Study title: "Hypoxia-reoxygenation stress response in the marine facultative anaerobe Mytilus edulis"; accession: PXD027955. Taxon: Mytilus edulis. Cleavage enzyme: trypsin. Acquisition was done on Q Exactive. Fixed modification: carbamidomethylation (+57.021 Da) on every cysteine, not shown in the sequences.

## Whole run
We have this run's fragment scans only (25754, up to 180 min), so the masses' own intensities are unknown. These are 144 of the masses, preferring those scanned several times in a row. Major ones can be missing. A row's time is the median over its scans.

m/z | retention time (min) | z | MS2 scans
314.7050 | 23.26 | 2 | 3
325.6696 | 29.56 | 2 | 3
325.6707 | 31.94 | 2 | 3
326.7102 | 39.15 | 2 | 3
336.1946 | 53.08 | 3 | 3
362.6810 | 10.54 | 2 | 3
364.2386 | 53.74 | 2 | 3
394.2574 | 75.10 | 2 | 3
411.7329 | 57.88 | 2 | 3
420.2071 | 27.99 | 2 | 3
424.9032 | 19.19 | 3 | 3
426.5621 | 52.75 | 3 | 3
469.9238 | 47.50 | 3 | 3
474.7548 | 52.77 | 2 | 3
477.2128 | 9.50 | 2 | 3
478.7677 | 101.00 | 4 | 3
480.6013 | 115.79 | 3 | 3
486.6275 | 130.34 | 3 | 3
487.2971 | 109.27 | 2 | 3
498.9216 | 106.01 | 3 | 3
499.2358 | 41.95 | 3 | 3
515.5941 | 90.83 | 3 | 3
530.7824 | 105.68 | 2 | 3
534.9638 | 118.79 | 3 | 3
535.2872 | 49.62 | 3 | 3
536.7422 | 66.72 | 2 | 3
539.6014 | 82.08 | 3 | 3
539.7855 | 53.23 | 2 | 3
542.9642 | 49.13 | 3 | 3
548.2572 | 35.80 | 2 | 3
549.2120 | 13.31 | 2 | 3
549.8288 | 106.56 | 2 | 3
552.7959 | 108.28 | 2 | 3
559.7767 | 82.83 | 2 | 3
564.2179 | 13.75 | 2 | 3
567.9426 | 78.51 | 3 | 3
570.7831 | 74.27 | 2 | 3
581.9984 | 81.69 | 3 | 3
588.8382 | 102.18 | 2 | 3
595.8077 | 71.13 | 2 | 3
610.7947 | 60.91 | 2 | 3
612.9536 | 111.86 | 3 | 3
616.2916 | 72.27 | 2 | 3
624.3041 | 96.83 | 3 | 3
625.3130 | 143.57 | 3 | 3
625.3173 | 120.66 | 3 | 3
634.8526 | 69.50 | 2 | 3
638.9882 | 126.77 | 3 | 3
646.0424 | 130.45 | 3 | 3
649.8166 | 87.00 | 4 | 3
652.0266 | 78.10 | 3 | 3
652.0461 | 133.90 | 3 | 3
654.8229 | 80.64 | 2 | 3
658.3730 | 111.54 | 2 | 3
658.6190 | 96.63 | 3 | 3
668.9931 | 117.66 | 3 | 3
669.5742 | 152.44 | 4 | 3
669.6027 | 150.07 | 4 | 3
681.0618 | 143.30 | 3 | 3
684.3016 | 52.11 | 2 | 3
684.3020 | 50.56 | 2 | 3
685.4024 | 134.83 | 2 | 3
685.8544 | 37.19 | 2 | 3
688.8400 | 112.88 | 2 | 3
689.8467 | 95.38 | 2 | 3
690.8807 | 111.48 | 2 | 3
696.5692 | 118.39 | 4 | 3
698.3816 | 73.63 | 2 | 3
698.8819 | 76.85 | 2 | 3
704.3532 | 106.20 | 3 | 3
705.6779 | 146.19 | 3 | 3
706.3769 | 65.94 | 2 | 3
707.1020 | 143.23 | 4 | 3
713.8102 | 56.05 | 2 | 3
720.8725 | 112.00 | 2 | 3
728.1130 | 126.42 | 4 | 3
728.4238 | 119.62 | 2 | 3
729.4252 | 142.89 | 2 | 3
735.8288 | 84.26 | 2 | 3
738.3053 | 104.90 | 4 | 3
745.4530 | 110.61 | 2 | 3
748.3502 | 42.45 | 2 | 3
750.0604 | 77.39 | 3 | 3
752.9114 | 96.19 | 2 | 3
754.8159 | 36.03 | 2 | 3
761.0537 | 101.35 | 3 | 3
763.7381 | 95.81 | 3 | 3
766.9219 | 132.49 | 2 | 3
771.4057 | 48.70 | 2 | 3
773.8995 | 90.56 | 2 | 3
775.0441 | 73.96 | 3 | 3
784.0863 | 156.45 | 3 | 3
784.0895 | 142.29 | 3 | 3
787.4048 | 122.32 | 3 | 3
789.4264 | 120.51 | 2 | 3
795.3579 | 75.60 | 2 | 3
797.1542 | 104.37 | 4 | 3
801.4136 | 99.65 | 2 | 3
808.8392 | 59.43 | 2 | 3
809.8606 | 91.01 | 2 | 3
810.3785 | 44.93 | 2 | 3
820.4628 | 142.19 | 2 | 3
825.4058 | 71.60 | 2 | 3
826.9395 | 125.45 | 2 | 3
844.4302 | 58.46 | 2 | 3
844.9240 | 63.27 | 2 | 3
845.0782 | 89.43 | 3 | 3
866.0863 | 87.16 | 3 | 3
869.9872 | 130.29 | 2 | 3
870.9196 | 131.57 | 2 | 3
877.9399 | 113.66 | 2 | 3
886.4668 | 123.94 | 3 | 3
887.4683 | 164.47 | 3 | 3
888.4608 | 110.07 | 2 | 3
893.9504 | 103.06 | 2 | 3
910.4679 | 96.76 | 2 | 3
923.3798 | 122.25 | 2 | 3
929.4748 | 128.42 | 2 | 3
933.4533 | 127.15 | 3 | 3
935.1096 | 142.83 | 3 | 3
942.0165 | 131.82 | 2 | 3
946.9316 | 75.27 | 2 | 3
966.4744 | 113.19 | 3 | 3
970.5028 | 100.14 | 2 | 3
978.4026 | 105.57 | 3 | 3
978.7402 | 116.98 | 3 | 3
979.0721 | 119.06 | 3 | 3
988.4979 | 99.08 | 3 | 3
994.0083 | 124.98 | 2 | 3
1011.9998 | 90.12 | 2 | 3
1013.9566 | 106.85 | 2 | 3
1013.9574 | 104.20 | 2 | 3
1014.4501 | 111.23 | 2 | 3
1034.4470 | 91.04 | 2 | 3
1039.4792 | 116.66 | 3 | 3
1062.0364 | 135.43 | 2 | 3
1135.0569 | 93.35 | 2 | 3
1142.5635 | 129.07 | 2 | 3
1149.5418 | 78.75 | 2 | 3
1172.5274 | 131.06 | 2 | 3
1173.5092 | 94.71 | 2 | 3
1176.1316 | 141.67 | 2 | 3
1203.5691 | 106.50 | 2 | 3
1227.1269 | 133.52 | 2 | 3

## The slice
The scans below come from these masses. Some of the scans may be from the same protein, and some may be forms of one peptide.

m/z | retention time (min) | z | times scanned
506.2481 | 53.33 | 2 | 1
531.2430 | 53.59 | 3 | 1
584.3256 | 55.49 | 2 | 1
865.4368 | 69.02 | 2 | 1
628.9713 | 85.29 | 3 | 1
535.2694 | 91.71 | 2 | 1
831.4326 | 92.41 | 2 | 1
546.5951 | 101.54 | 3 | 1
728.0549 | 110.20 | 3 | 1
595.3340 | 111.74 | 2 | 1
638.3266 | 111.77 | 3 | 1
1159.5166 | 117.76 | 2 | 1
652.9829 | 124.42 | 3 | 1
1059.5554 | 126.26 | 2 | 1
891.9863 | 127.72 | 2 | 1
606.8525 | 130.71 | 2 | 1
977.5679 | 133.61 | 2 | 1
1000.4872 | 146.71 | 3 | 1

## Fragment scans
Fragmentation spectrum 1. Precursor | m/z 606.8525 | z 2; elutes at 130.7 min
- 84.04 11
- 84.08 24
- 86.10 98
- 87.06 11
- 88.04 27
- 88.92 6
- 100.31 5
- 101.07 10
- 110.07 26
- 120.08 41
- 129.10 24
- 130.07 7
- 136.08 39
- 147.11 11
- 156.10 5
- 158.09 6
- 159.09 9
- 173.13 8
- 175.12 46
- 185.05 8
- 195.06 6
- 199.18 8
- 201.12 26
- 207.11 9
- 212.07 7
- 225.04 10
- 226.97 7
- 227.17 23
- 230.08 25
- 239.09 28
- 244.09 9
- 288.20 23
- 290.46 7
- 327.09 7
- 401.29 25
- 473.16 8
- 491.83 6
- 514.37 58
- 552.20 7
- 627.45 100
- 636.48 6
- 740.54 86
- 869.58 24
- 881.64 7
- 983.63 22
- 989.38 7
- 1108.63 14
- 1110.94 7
First choice: DNNELLLLLR
Confidence in the match: 0.99
Other possibilities: n/a
Peak assignments: 84.04 is Imm-E-H2O, 86.10 is Imm-L/I, 87.06 is Imm-N, 88.04 is a1, 158.09 is y1-NH3, 175.12 is y1, 199.18 is int LL-CO, 212.07 is b2-H2O, 227.17 is int LL, 230.08 is b2, 244.09 is int NE, 288.20 is y2, 327.09 is b3-NH3, 401.29 is y3, 473.16 is b4, 514.37 is y4, 627.45 is y5, 740.54 is y6, 869.58 is y7, 983.63 is y8

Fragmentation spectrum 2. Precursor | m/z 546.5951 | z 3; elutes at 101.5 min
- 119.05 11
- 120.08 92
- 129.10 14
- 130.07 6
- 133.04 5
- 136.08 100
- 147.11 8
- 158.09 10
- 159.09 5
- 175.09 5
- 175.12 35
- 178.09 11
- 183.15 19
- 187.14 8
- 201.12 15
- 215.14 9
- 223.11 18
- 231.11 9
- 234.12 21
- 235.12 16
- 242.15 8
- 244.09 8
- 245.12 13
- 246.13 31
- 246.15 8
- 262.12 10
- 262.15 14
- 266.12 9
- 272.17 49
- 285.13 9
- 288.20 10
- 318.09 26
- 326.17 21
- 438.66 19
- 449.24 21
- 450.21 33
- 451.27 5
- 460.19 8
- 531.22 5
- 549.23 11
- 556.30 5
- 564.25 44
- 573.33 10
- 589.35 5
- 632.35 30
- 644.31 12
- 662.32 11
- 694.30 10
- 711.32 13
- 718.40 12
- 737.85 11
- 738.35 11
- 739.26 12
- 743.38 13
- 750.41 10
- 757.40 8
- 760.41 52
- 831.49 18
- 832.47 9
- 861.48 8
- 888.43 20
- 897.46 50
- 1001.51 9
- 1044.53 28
First choice: YSDDLFHQSWIAR
Confidence in the match: 0.99
Other possibilities: n/a
Peak assignments: 120.08 is Imm-F, 136.08 is Imm-Y, 158.09 is y1-NH3, 159.09 is Imm-W, 175.12 is y1, 223.11 is a2, 246.15 is y2, 266.12 is int HQ, 285.13 is int FH, 318.09 is int SDD, 449.24 is y7^2, 632.35 is y5, 737.85 is y12^2, 738.35 is y12^2+i, 743.38 is y6-NH3, 760.41 is y6, 897.46 is y7, 1044.53 is y8

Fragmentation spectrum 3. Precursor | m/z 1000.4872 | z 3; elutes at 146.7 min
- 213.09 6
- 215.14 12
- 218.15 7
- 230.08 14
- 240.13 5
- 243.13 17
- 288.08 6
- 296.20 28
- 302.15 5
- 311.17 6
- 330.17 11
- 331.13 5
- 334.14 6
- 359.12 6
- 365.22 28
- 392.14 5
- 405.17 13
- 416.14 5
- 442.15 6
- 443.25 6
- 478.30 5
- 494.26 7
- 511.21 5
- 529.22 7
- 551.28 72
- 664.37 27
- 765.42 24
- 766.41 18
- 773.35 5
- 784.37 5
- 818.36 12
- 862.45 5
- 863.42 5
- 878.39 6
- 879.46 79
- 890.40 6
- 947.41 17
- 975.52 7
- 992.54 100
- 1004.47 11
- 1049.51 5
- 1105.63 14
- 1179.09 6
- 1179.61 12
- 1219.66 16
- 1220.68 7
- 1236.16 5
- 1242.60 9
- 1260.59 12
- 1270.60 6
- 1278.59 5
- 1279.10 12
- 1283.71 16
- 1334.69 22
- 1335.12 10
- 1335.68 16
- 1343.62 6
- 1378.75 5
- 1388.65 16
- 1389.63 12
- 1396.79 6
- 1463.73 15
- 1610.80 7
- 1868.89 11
First choice: LSIETNDETKEQ(+0.98)FEDNIINTIGEFAK
Confidence in the match: 0.80
Other possibilities: LSIETNDETKEQFEDNIINTIGEFAK isolated at M+1 (confidence 0.15)
Peak assignments (first sequence): 215.14 is int TI, 218.15 is y2, 230.08 is int ND, 243.13 is int IE, 296.20 is b3-H2O, 330.17 is int SIE, 331.13 is int TND, 334.14 is int GEF, 359.12 is int NDE, 365.22 is y3, 392.14 is int FED, 443.25 is b4, 494.26 is y4, 551.28 is y5, 664.37 is y6, 765.42 is y7, 862.45 is y8-NH3, 879.46 is y8, 975.52 is y9-NH3, 992.54 is y9, 1004.47 is b17^2, 1049.51 is y18^2, 1105.63 is y10, 1219.66 is y11, 1242.60 is b11-H2O, 1260.59 is b11, 1270.60 is y22-NH3^2, 1279.10 is y22^2, 1334.69 is y12, 1335.12 is y23-NH3^2, 1343.62 is y23^2, 1389.63 is b12, 1463.73 is y13, 1610.80 is y14, 1868.89 is y16

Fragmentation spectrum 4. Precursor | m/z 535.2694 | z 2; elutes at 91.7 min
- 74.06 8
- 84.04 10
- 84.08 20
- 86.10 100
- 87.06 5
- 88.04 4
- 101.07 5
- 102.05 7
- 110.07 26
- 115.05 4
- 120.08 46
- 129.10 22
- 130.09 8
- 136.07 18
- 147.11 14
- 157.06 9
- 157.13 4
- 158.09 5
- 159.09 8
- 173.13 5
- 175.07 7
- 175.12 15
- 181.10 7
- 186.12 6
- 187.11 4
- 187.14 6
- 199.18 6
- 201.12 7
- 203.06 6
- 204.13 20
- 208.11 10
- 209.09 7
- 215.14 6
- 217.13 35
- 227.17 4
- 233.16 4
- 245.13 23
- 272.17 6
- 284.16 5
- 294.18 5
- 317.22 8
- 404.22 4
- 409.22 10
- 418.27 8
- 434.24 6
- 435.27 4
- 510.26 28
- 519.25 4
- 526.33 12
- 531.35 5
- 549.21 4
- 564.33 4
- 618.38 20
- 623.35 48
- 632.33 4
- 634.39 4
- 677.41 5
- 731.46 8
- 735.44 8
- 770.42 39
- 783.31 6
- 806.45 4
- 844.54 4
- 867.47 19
First choice: SDPFLTFSR
Confidence in the match: 0.99
Other possibilities: n/a
Peak assignments: 74.06 is Imm-T, 86.10 is Imm-L/I, 88.04 is Imm-D, 120.08 is Imm-F, 158.09 is y1-NH3, 175.07 is a2, 175.12 is y1, 187.14 is int LT-CO, 203.06 is b2, 215.14 is int LT, 245.13 is y2-NH3, 409.22 is y3, 434.24 is y7^2, 510.26 is y4, 623.35 is y5, 770.42 is y6, 867.47 is y7

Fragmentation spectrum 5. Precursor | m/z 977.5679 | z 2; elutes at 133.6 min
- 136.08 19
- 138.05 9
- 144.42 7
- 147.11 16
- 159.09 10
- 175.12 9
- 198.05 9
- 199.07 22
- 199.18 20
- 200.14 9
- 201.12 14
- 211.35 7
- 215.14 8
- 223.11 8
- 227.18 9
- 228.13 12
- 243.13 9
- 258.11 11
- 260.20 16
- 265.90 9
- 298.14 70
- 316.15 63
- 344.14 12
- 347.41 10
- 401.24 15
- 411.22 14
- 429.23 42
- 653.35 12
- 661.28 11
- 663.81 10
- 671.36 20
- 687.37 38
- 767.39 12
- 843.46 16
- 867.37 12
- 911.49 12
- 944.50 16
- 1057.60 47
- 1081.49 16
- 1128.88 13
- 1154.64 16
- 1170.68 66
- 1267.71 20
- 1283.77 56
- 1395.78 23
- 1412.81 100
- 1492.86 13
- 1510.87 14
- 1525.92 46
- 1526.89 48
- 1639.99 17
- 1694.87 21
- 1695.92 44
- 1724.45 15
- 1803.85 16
First choice: LDTVLERISNAGLKISPK
Confidence in the match: 0.30
Other possibilities: n/a
Peak assignments: 147.11 is y1, 201.12 is a2, 298.14 is int DTV-H2O, 316.15 is int DTV, 401.24 is a4, 411.22 is b4-H2O, 429.23 is b4, 653.35 is b6-H2O, 671.36 is b6, 1283.77 is y12, 1395.78 is y13-NH3, 1412.81 is y13, 1492.86 is b14-H2O, 1510.87 is b14, 1525.92 is y14

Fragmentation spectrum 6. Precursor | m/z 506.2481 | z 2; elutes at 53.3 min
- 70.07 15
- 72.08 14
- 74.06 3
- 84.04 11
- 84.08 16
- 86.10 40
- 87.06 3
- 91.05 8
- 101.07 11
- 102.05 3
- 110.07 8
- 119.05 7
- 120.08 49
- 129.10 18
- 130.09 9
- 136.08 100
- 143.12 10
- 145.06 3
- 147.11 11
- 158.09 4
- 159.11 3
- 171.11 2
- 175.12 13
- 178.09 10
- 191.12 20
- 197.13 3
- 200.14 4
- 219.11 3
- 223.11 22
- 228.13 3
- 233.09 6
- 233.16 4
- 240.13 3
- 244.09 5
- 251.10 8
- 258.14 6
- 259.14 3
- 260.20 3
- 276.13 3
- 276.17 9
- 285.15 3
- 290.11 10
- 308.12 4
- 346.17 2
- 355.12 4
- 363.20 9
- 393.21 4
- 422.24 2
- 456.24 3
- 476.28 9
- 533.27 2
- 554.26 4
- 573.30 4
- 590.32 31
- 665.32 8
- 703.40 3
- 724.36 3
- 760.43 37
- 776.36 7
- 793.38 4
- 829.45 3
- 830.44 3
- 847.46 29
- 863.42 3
First choice: AFQDQFQK
Confidence in the match: 0.95
Other possibilities: n/a
Peak assignments: 84.04 is Imm-Q-NH3, 84.08 is Imm-K-NH3, 101.07 is Imm-Q, 120.08 is Imm-F, 129.10 is y1-H2O, 130.09 is y1-NH3, 147.11 is y1, 191.12 is a2, 219.11 is b2, 258.14 is y2-NH3, 422.24 is y3, 533.27 is y4-NH3, 665.32 is y5, 776.36 is y6-NH3, 793.38 is y6

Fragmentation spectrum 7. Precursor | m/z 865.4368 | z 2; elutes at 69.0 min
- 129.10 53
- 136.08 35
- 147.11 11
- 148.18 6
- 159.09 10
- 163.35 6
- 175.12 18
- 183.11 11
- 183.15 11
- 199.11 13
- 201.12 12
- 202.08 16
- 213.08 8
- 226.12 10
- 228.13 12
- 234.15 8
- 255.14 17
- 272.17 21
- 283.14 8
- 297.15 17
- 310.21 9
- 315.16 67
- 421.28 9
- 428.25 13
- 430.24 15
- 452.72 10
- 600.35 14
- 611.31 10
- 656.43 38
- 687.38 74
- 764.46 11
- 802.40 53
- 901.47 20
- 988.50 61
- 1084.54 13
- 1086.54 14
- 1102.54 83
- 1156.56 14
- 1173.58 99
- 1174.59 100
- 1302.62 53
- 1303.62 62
First choice: ISNLEANSVDSGIGTPR
Confidence in the match: 0.99
Other possibilities: n/a
Peak assignments: 175.12 is y1, 183.11 is b2-H2O, 199.11 is int TP, 201.12 is b2, 202.08 is int SN, 228.13 is int NL, 255.14 is y2-NH3, 272.17 is y2, 297.15 is b3-H2O, 315.16 is b3, 428.25 is b4, 430.24 is y4, 600.35 is y6, 687.38 is y7, 802.40 is y8, 901.47 is y9, 988.50 is y10, 1084.54 is y11-H2O, 1102.54 is y11, 1156.56 is y12-NH3, 1173.58 is y12, 1174.59 is y12+i, 1302.62 is y13, 1303.62 is y13+i

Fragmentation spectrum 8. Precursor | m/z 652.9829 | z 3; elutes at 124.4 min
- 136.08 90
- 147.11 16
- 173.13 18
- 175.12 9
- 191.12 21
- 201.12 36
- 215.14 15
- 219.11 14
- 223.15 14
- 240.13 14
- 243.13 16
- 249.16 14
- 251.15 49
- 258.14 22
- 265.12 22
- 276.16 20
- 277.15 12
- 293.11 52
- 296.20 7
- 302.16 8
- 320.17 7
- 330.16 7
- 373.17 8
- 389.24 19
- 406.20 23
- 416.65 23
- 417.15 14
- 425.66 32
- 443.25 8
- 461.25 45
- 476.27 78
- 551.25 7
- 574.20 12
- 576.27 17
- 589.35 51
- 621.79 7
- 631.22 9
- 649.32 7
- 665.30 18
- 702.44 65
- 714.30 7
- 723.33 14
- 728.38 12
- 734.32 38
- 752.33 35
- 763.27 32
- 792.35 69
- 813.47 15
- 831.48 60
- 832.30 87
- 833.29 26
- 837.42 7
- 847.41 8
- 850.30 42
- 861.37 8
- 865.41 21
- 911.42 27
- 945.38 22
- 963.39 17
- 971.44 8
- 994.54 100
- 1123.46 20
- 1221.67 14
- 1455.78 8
First choice: HLS(+79.97)SSGNSLYELLSLEK
Confidence in the match: 0.65
Other possibilities: HLSS(+79.97)SGNSLYELLSLEK (confidence 0.25); HLSSS(+79.97)GNSLYELLSLEK (confidence 0.10)
Peak assignments (first sequence): 136.08 is Imm-Y, 147.11 is y1, 173.13 is int SL-CO, 201.12 is int SL, 215.14 is int EL-CO, 223.15 is a2, 243.13 is int EL, 249.16 is int LY-CO, 251.15 is b2, 258.14 is y2-H2O, 265.12 is int YE-CO, 276.16 is y2, 277.15 is int LY, 293.11 is int YE, 320.17 is b3-H3PO4, 330.16 is int SLE, 389.24 is y3, 406.20 is int LYE, 416.65 is b8-H2O^2, 417.15 is b8-NH3^2, 425.66 is b8^2, 443.25 is int ELLS, 476.27 is y4, 551.25 is b6-H3PO4, 574.20 is b5-H2O, 589.35 is y5, 631.22 is b6-H2O, 665.30 is b7-H3PO4, 702.44 is y6, 752.33 is b8-H3PO4, 763.27 is b7, 813.47 is y7-H2O, 831.48 is y7, 832.30 is b8-H2O, 833.29 is b8-NH3, 850.30 is b8, 865.41 is b9-H3PO4, 945.38 is b9-H2O, 963.39 is b9, 994.54 is y8

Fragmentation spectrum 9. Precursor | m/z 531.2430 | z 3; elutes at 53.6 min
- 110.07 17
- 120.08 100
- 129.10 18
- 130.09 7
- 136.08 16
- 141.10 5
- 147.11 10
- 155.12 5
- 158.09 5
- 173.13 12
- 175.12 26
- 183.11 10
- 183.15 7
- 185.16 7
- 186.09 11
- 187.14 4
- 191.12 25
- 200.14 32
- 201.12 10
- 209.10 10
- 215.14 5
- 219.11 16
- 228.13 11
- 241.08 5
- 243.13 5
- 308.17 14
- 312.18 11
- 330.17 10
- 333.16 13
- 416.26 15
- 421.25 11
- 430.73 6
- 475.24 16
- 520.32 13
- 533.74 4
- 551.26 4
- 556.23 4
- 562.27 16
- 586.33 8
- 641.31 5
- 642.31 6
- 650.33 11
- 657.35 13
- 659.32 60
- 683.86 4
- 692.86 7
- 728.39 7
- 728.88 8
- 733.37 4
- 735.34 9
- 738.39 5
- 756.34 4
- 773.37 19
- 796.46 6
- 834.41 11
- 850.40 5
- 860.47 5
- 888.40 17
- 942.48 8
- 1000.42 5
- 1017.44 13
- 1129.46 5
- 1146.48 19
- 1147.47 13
First choice: FANIEEDNPSYHR
Confidence in the match: 0.99
Other possibilities: n/a
Peak assignments: 110.07 is Imm-H, 120.08 is Imm-F, 136.08 is Imm-Y, 158.09 is y1-NH3, 175.12 is y1, 186.09 is int AN, 191.12 is a2, 200.14 is int NI-CO, 215.14 is int IE-CO, 219.11 is b2, 228.13 is int NI, 243.13 is int IE, 312.18 is y2, 330.17 is y5^2, 333.16 is b3, 475.24 is y3, 562.27 is y4, 641.31 is y5-H2O, 659.32 is y5, 756.34 is y6-NH3, 773.37 is y6, 888.40 is y7, 1000.42 is y8-NH3, 1017.44 is y8, 1146.48 is y9

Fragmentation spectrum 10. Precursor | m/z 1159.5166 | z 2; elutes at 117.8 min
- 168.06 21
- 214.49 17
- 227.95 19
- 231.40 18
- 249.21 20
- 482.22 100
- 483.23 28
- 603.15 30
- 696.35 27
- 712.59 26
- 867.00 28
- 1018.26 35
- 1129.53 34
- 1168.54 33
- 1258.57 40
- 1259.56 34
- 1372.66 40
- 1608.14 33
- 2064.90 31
First choice: EVCSNNNQLEWTNFVDGYK isolated at M+1
Confidence in the match: 0.55
Other possibilities: n/a
Peak assignments: 482.22 is y4, 1129.53 is y9, 1258.57 is y10

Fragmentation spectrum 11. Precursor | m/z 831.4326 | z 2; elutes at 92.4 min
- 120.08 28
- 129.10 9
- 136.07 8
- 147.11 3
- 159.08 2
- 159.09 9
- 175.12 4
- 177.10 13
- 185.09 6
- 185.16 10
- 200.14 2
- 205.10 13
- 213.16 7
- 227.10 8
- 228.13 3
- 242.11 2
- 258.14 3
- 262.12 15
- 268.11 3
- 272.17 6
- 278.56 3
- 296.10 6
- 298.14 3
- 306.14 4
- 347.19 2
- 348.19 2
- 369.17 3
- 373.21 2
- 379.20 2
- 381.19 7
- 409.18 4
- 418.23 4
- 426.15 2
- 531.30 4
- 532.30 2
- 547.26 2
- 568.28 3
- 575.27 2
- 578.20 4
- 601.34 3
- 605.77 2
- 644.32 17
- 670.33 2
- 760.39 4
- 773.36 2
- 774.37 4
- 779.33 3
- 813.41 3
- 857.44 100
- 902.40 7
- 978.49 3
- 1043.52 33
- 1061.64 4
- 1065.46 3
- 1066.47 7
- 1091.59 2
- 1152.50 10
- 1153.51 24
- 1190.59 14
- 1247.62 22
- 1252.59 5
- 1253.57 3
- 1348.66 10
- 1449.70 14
First choice: VLTTGFWPTQSATPR
Confidence in the match: 0.99
Other possibilities: n/a
Peak assignments: 120.08 is Imm-F, 159.08 is int TG, 159.09 is Imm-W, 175.12 is y1, 185.16 is a2, 213.16 is b2, 272.17 is y2, 306.14 is int TGF, 373.21 is y3, 601.34 is b6-H2O, 760.39 is y7, 857.44 is y8, 1043.52 is y9, 1190.59 is y10, 1247.62 is y11, 1348.66 is y12, 1449.70 is y13
Apparently also in the isolation window: GFGFVSYEEPEAAEK, 2+, precursor 830.38. Ions: 147.11 is y1, 205.10 is b2, 262.12 is b3, 347.19 is y3, 418.23 is y4, 644.32 is y6, 902.40 is y8, 1152.50 is y10

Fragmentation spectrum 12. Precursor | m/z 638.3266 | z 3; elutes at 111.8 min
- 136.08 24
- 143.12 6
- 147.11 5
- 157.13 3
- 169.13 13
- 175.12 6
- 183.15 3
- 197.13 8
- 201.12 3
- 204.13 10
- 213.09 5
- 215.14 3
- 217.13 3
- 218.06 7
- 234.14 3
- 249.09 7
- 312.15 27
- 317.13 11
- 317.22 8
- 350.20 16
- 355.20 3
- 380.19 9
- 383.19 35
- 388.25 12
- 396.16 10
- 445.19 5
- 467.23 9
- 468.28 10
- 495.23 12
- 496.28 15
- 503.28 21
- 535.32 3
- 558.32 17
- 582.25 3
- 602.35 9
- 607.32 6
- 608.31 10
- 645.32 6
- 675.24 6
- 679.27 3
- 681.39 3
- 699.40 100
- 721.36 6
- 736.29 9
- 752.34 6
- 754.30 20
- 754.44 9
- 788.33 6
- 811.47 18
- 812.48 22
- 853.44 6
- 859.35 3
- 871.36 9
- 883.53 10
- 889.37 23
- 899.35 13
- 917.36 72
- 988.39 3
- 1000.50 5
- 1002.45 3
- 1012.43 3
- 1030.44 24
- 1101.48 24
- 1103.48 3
First choice: ELHSDDGYLALPVDALGK
Confidence in the match: 0.99
Other possibilities: n/a
Peak assignments: 136.08 is Imm-Y, 147.11 is y1, 169.13 is int PV-CO, 197.13 is int PV, 204.13 is y2, 215.14 is a2, 312.15 is int PVD, 317.22 is y3, 350.20 is y7^2, 380.19 is b3, 383.19 is int PVDA, 388.25 is y4, 467.23 is b4, 496.28 is int PVDAL, 503.28 is y5, 582.25 is b5, 602.35 is y6, 679.27 is b6-H2O, 681.39 is y7-H2O, 699.40 is y7, 736.29 is b7-H2O, 754.30 is b7, 812.48 is y8, 883.53 is y9, 889.37 is a8, 899.35 is b8-H2O, 917.36 is b8, 1002.45 is a9, 1012.43 is b9-H2O, 1030.44 is b9, 1101.48 is b10

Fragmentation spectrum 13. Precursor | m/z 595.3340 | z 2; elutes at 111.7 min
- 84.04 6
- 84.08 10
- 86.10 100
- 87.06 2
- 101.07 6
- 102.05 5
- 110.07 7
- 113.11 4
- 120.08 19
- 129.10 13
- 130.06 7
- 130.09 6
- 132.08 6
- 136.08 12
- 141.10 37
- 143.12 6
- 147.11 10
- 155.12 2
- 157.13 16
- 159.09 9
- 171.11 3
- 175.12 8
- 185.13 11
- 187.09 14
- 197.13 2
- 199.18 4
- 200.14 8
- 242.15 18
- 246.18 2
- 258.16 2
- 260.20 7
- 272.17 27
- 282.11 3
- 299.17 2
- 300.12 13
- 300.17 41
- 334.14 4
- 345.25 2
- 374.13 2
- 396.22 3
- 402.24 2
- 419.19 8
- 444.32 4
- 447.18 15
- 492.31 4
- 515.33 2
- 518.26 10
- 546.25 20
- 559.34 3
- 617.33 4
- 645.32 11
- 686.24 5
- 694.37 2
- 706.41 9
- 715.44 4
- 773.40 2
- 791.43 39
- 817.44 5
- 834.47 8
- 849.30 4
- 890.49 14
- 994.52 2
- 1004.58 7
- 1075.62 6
First choice: LWVPSDFVVK
Confidence in the match: 0.99
Other possibilities: n/a
Peak assignments: 84.08 is Imm-K-NH3, 86.10 is Imm-L/I, 120.08 is Imm-F, 129.10 is y1-H2O, 130.09 is y1-NH3, 147.11 is y1, 159.09 is Imm-W, 197.13 is int VP, 246.18 is y2, 272.17 is a2, 282.11 is int PSD-H2O, 300.12 is int PSD, 300.17 is b2, 345.25 is y3, 396.22 is y7^2, 447.18 is int PSDF, 492.31 is y4, 546.25 is int PSDFV, 645.32 is int PSDFVV, 694.37 is y6, 791.43 is y7, 890.49 is y8
Apparently also in the isolation window: IAGIQFDAILK, 2+, precursor 594.86. Ions: 185.13 is b2, 242.15 is b3, 260.20 is y2, 444.32 is y4, 559.34 is y5, 706.41 is y6, 834.47 is y7, 1004.58 is y9, 1075.62 is y10

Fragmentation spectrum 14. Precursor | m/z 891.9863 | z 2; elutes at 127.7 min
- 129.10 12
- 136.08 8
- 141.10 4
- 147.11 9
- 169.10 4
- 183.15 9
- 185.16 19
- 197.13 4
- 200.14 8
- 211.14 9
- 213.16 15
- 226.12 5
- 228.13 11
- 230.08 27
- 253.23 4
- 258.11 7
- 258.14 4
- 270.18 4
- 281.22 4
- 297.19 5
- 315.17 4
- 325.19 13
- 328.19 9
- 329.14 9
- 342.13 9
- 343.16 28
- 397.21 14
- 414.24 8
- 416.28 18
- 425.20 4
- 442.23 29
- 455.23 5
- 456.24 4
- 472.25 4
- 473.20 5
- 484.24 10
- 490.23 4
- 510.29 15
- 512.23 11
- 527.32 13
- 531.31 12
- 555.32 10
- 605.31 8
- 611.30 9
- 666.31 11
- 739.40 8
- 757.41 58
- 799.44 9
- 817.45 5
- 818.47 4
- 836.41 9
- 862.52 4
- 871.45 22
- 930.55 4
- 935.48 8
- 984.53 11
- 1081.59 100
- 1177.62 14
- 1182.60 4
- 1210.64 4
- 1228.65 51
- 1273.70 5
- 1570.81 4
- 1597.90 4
First choice: LVDNIFPLNPEDGLVK
Confidence in the match: 0.99
Other possibilities: n/a
Peak assignments: 129.10 is y1-H2O, 147.11 is y1, 183.15 is int PL-CO, 185.16 is a2, 200.14 is int NI-CO, 211.14 is int PL, 213.16 is b2, 228.13 is int NI, 230.08 is int DN, 270.18 is int GLV, 325.19 is int PLN, 328.19 is b3, 329.14 is int VDN, 342.13 is int PED, 343.16 is int DNI, 414.24 is a4, 416.28 is y4, 425.20 is b4-NH3, 442.23 is b4, 472.25 is int NIFP, 490.23 is int DNIF, 512.23 is int PEDGL, 527.32 is a5, 531.31 is y5, 555.32 is b5, 611.30 is int PEDGLV, 739.40 is y7-H2O, 757.41 is y7, 799.44 is b7, 871.45 is y8, 984.53 is y9, 1081.59 is y10, 1210.64 is y11-H2O, 1228.65 is y11, 1570.81 is y14

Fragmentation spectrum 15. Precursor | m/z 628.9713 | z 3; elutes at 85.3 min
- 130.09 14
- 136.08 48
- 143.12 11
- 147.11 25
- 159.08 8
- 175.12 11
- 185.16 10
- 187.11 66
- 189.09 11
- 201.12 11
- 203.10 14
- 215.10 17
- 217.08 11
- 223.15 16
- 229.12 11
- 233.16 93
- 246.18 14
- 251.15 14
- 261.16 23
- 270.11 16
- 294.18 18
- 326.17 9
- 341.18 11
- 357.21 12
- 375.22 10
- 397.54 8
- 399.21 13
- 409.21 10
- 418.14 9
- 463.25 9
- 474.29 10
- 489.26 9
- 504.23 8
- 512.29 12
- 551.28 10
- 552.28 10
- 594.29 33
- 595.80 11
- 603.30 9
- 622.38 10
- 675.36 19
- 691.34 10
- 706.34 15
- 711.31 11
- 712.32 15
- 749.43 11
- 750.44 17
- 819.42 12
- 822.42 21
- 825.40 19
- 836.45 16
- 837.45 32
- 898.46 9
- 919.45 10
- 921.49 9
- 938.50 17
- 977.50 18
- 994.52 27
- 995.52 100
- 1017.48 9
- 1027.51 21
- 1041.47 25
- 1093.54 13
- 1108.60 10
First choice: HIEVDPLDM(+15.99)LNESQTK
Confidence in the match: 0.90
Other possibilities: n/a
Peak assignments: 130.09 is y1-NH3, 147.11 is y1, 223.15 is a2, 251.15 is b2, 463.25 is y4, 594.29 is b5, 691.34 is b6, 706.34 is y6, 819.42 is y7, 919.45 is b8, 1017.48 is y9-CH4SO
Apparently also in the isolation window: FLGTSGAFVEVK, 2+, precursor 627.84. Ions: 246.18 is y2, 261.16 is b2, 375.22 is y3, 474.29 is y4, 836.45 is y8, 994.52 is y10

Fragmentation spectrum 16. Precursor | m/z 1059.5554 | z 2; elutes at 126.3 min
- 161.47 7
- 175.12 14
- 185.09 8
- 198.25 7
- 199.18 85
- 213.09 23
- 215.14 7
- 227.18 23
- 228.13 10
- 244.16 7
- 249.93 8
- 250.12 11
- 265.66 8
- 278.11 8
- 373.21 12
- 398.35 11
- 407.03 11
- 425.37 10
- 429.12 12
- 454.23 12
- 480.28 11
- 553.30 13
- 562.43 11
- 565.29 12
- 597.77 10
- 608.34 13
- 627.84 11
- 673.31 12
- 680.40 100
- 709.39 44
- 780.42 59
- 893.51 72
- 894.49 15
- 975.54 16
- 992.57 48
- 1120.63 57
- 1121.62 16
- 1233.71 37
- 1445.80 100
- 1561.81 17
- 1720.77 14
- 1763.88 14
First choice: LLESDDPDLQVLATQSFVK
Confidence in the match: 0.99
Other possibilities: n/a
Peak assignments: 185.09 is int DP-CO, 199.18 is a2, 213.09 is int DP, 227.18 is b2, 228.13 is int QV, 454.23 is int PDLQ, 480.28 is y4, 553.30 is int PDLQV, 608.34 is y5, 673.31 is b6, 709.39 is y6, 780.42 is y7, 893.51 is y8, 975.54 is y9-NH3, 992.57 is y9, 1120.63 is y10, 1233.71 is y11, 1445.80 is y13

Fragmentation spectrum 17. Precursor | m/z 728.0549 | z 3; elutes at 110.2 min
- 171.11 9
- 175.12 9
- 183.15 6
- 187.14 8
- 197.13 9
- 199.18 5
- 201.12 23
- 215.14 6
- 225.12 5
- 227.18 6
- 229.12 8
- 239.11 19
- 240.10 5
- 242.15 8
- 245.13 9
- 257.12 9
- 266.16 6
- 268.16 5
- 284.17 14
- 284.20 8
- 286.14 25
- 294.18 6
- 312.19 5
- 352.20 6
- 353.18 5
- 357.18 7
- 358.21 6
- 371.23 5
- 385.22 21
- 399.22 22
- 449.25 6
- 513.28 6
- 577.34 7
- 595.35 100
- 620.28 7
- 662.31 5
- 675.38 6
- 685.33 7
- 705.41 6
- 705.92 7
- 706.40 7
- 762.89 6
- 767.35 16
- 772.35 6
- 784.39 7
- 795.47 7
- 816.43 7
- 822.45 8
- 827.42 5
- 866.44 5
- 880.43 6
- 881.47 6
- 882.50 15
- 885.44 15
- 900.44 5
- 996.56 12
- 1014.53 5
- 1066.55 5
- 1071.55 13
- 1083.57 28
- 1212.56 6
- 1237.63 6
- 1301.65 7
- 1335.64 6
First choice: LGLDLQQLAM(+15.99)SNSSLPLTHK
Confidence in the match: 0.99
Other possibilities: n/a
Peak assignments: 171.11 is b2, 187.14 is int LT-CO, 197.13 is int LT-H2O, 201.12 is int SL, 215.14 is int LT, 229.12 is int LD, 239.11 is int TH, 242.15 is int LQ, 257.12 is int QQ, 266.16 is y2-H2O, 284.17 is y2, 284.20 is b3, 286.14 is int GLD, 294.18 is int PLT-H2O, 312.19 is int PLT, 352.20 is int LTH, 357.18 is int DLQ, 371.23 is a4, 385.22 is y3, 399.22 is b4, 449.25 is int PLTH, 577.34 is y5-H2O, 595.35 is y5, 762.89 is y14-H2O^2, 795.47 is y7, 827.42 is y15-NH3^2, 882.50 is y8, 996.56 is y9, 1066.55 is y10-NH3, 1083.57 is y10, 1301.65 is y12

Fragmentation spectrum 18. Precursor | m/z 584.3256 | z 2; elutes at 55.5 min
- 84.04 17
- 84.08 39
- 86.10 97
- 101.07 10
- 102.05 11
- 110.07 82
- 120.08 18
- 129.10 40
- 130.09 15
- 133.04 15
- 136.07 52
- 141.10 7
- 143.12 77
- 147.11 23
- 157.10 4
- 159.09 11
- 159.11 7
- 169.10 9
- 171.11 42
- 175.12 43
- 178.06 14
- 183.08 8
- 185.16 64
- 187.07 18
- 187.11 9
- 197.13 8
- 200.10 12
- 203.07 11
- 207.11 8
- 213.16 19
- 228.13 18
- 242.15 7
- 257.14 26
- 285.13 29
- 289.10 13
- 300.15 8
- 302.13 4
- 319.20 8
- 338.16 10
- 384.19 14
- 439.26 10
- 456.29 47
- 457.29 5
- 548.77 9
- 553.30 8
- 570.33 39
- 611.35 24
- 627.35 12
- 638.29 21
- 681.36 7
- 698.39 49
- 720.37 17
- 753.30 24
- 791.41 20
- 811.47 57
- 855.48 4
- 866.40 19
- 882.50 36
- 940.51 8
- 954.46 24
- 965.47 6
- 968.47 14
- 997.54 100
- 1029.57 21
First choice: HFATVPIPER isolated at M+1
Confidence in the match: 0.90
Other possibilities: n/a
Peak assignments: 84.04 is Imm-E-H2O, 86.10 is Imm-L/I, 102.05 is Imm-E, 110.07 is Imm-H, 120.08 is Imm-F, 175.12 is y1, 257.14 is a2, 285.13 is b2, 338.16 is b3-H2O, 384.19 is y3-NH3, 611.35 is y5, 811.47 is y7, 882.50 is y8, 1029.57 is y9

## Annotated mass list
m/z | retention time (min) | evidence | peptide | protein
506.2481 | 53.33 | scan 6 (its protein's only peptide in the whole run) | AFQDQFQK | PIPOX (A0A8S3VMB5) (rests on one peptide)
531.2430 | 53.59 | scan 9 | FANIEEDNPSYHR | EFR3 (A0A8S3TLF2)
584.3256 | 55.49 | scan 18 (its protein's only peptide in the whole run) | HFATVPIPER isolated at M+1 | IgGFc-binding protein N-terminal domain-containing protein (A0A8S3PQQ0) (rests on one peptide)
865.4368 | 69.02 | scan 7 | ISNLEANSVDSGIGTPR | GTPase-activating protein and VPS9 domain-containing protein 1 (A0A8S3VPZ6)
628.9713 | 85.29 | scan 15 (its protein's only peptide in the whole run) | HIEVDPLDM(+15.99)LNESQTK | RAP domain-containing protein (A0A8S3U0R6) (rests on one peptide)
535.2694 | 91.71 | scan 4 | SDPFLTFSR | Nicotinic receptor-associated protein 1,Protein BONZAI 1,Protein BONZAI 2,Copine-5,Copine-8,Copine-1,Copine-2,Copine-A,Copine-4,Cop ine-9,Copine-7,Copine-6,Protein BONZAI 3,Copine-3 (A0A8S3V7M3)
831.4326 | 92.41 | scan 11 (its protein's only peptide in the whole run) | VLTTGFWPTQSATPR | CUL3 (A0A8S3RAM4) (rests on one peptide)
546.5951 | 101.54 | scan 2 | YSDDLFHQSWIAR | GTPase-activating protein and VPS9 domain-containing protein 1 (A0A8S3VPZ6)
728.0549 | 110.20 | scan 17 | LGLDLQQLAM(+15.99)SNSSLPLTHK | EFR3 (A0A8S3TLF2)
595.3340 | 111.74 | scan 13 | LWVPSDFVVK | EFR3 (A0A8S3TLF2)
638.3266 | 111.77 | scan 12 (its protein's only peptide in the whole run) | ELHSDDGYLALPVDALGK | IgGFc-binding protein N-terminal domain-containing protein (A0A8S3PQQ0) (rests on one peptide)
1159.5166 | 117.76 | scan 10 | EVCSNNNQLEWTNFVDGYK isolated at M+1 (uncertain) | GTPase-activating protein and VPS9 domain-containing protein 1 (A0A8S3VPZ6), if the peptide is right
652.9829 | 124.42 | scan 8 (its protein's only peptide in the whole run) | HLS(+79.97)SSGNSLYELLSLEK (site uncertain) | DNAJC5 (A0A8S3RV80) (rests on one peptide)
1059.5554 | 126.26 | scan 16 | LLESDDPDLQVLATQSFVK | EFR3 (A0A8S3TLF2)
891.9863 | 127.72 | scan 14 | LVDNIFPLNPEDGLVK | EFR3 (A0A8S3TLF2)
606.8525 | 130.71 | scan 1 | DNNELLLLLR | GTPase-activating protein and VPS9 domain-containing protein 1 (A0A8S3VPZ6)
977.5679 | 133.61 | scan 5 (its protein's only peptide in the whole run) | LDTVLERISNAGLKISPK (only a guess) | Gag3-Pol3 (A0A8S3QCW3), if the peptide is right (rests on one peptide)
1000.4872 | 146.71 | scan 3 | LSIETNDETKEQ(+0.98)FEDNIINTIGEFAK (uncertain) | EFR3 (A0A8S3TLF2)

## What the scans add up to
- Scans 1, 2 and 7: 3 peptides of GTPase-activating protein and VPS9 domain-containing protein 1 (MEDL_68692, A0A8S3VPZ6). These scans cover residues 38-50, 935-951 and 1278-1287 of its 1602 residues. Scan 10 may belong here too.
- Scans 3, 9, 13, 14, 16 and 17: 6 peptides of EFR3 (MEDL_44785, A0A8S3TLF2). These scans cover residues 17-32, 105-136, 288-297, 369-394 and 564-583 of its 711 residues.
- Scans 12 and 18: 2 peptides of IgGFc-binding protein N-terminal domain-containing protein (MEDL_1194, A0A8S3PQQ0). These scans cover residues 104-121 and 236-245 of its 853 residues.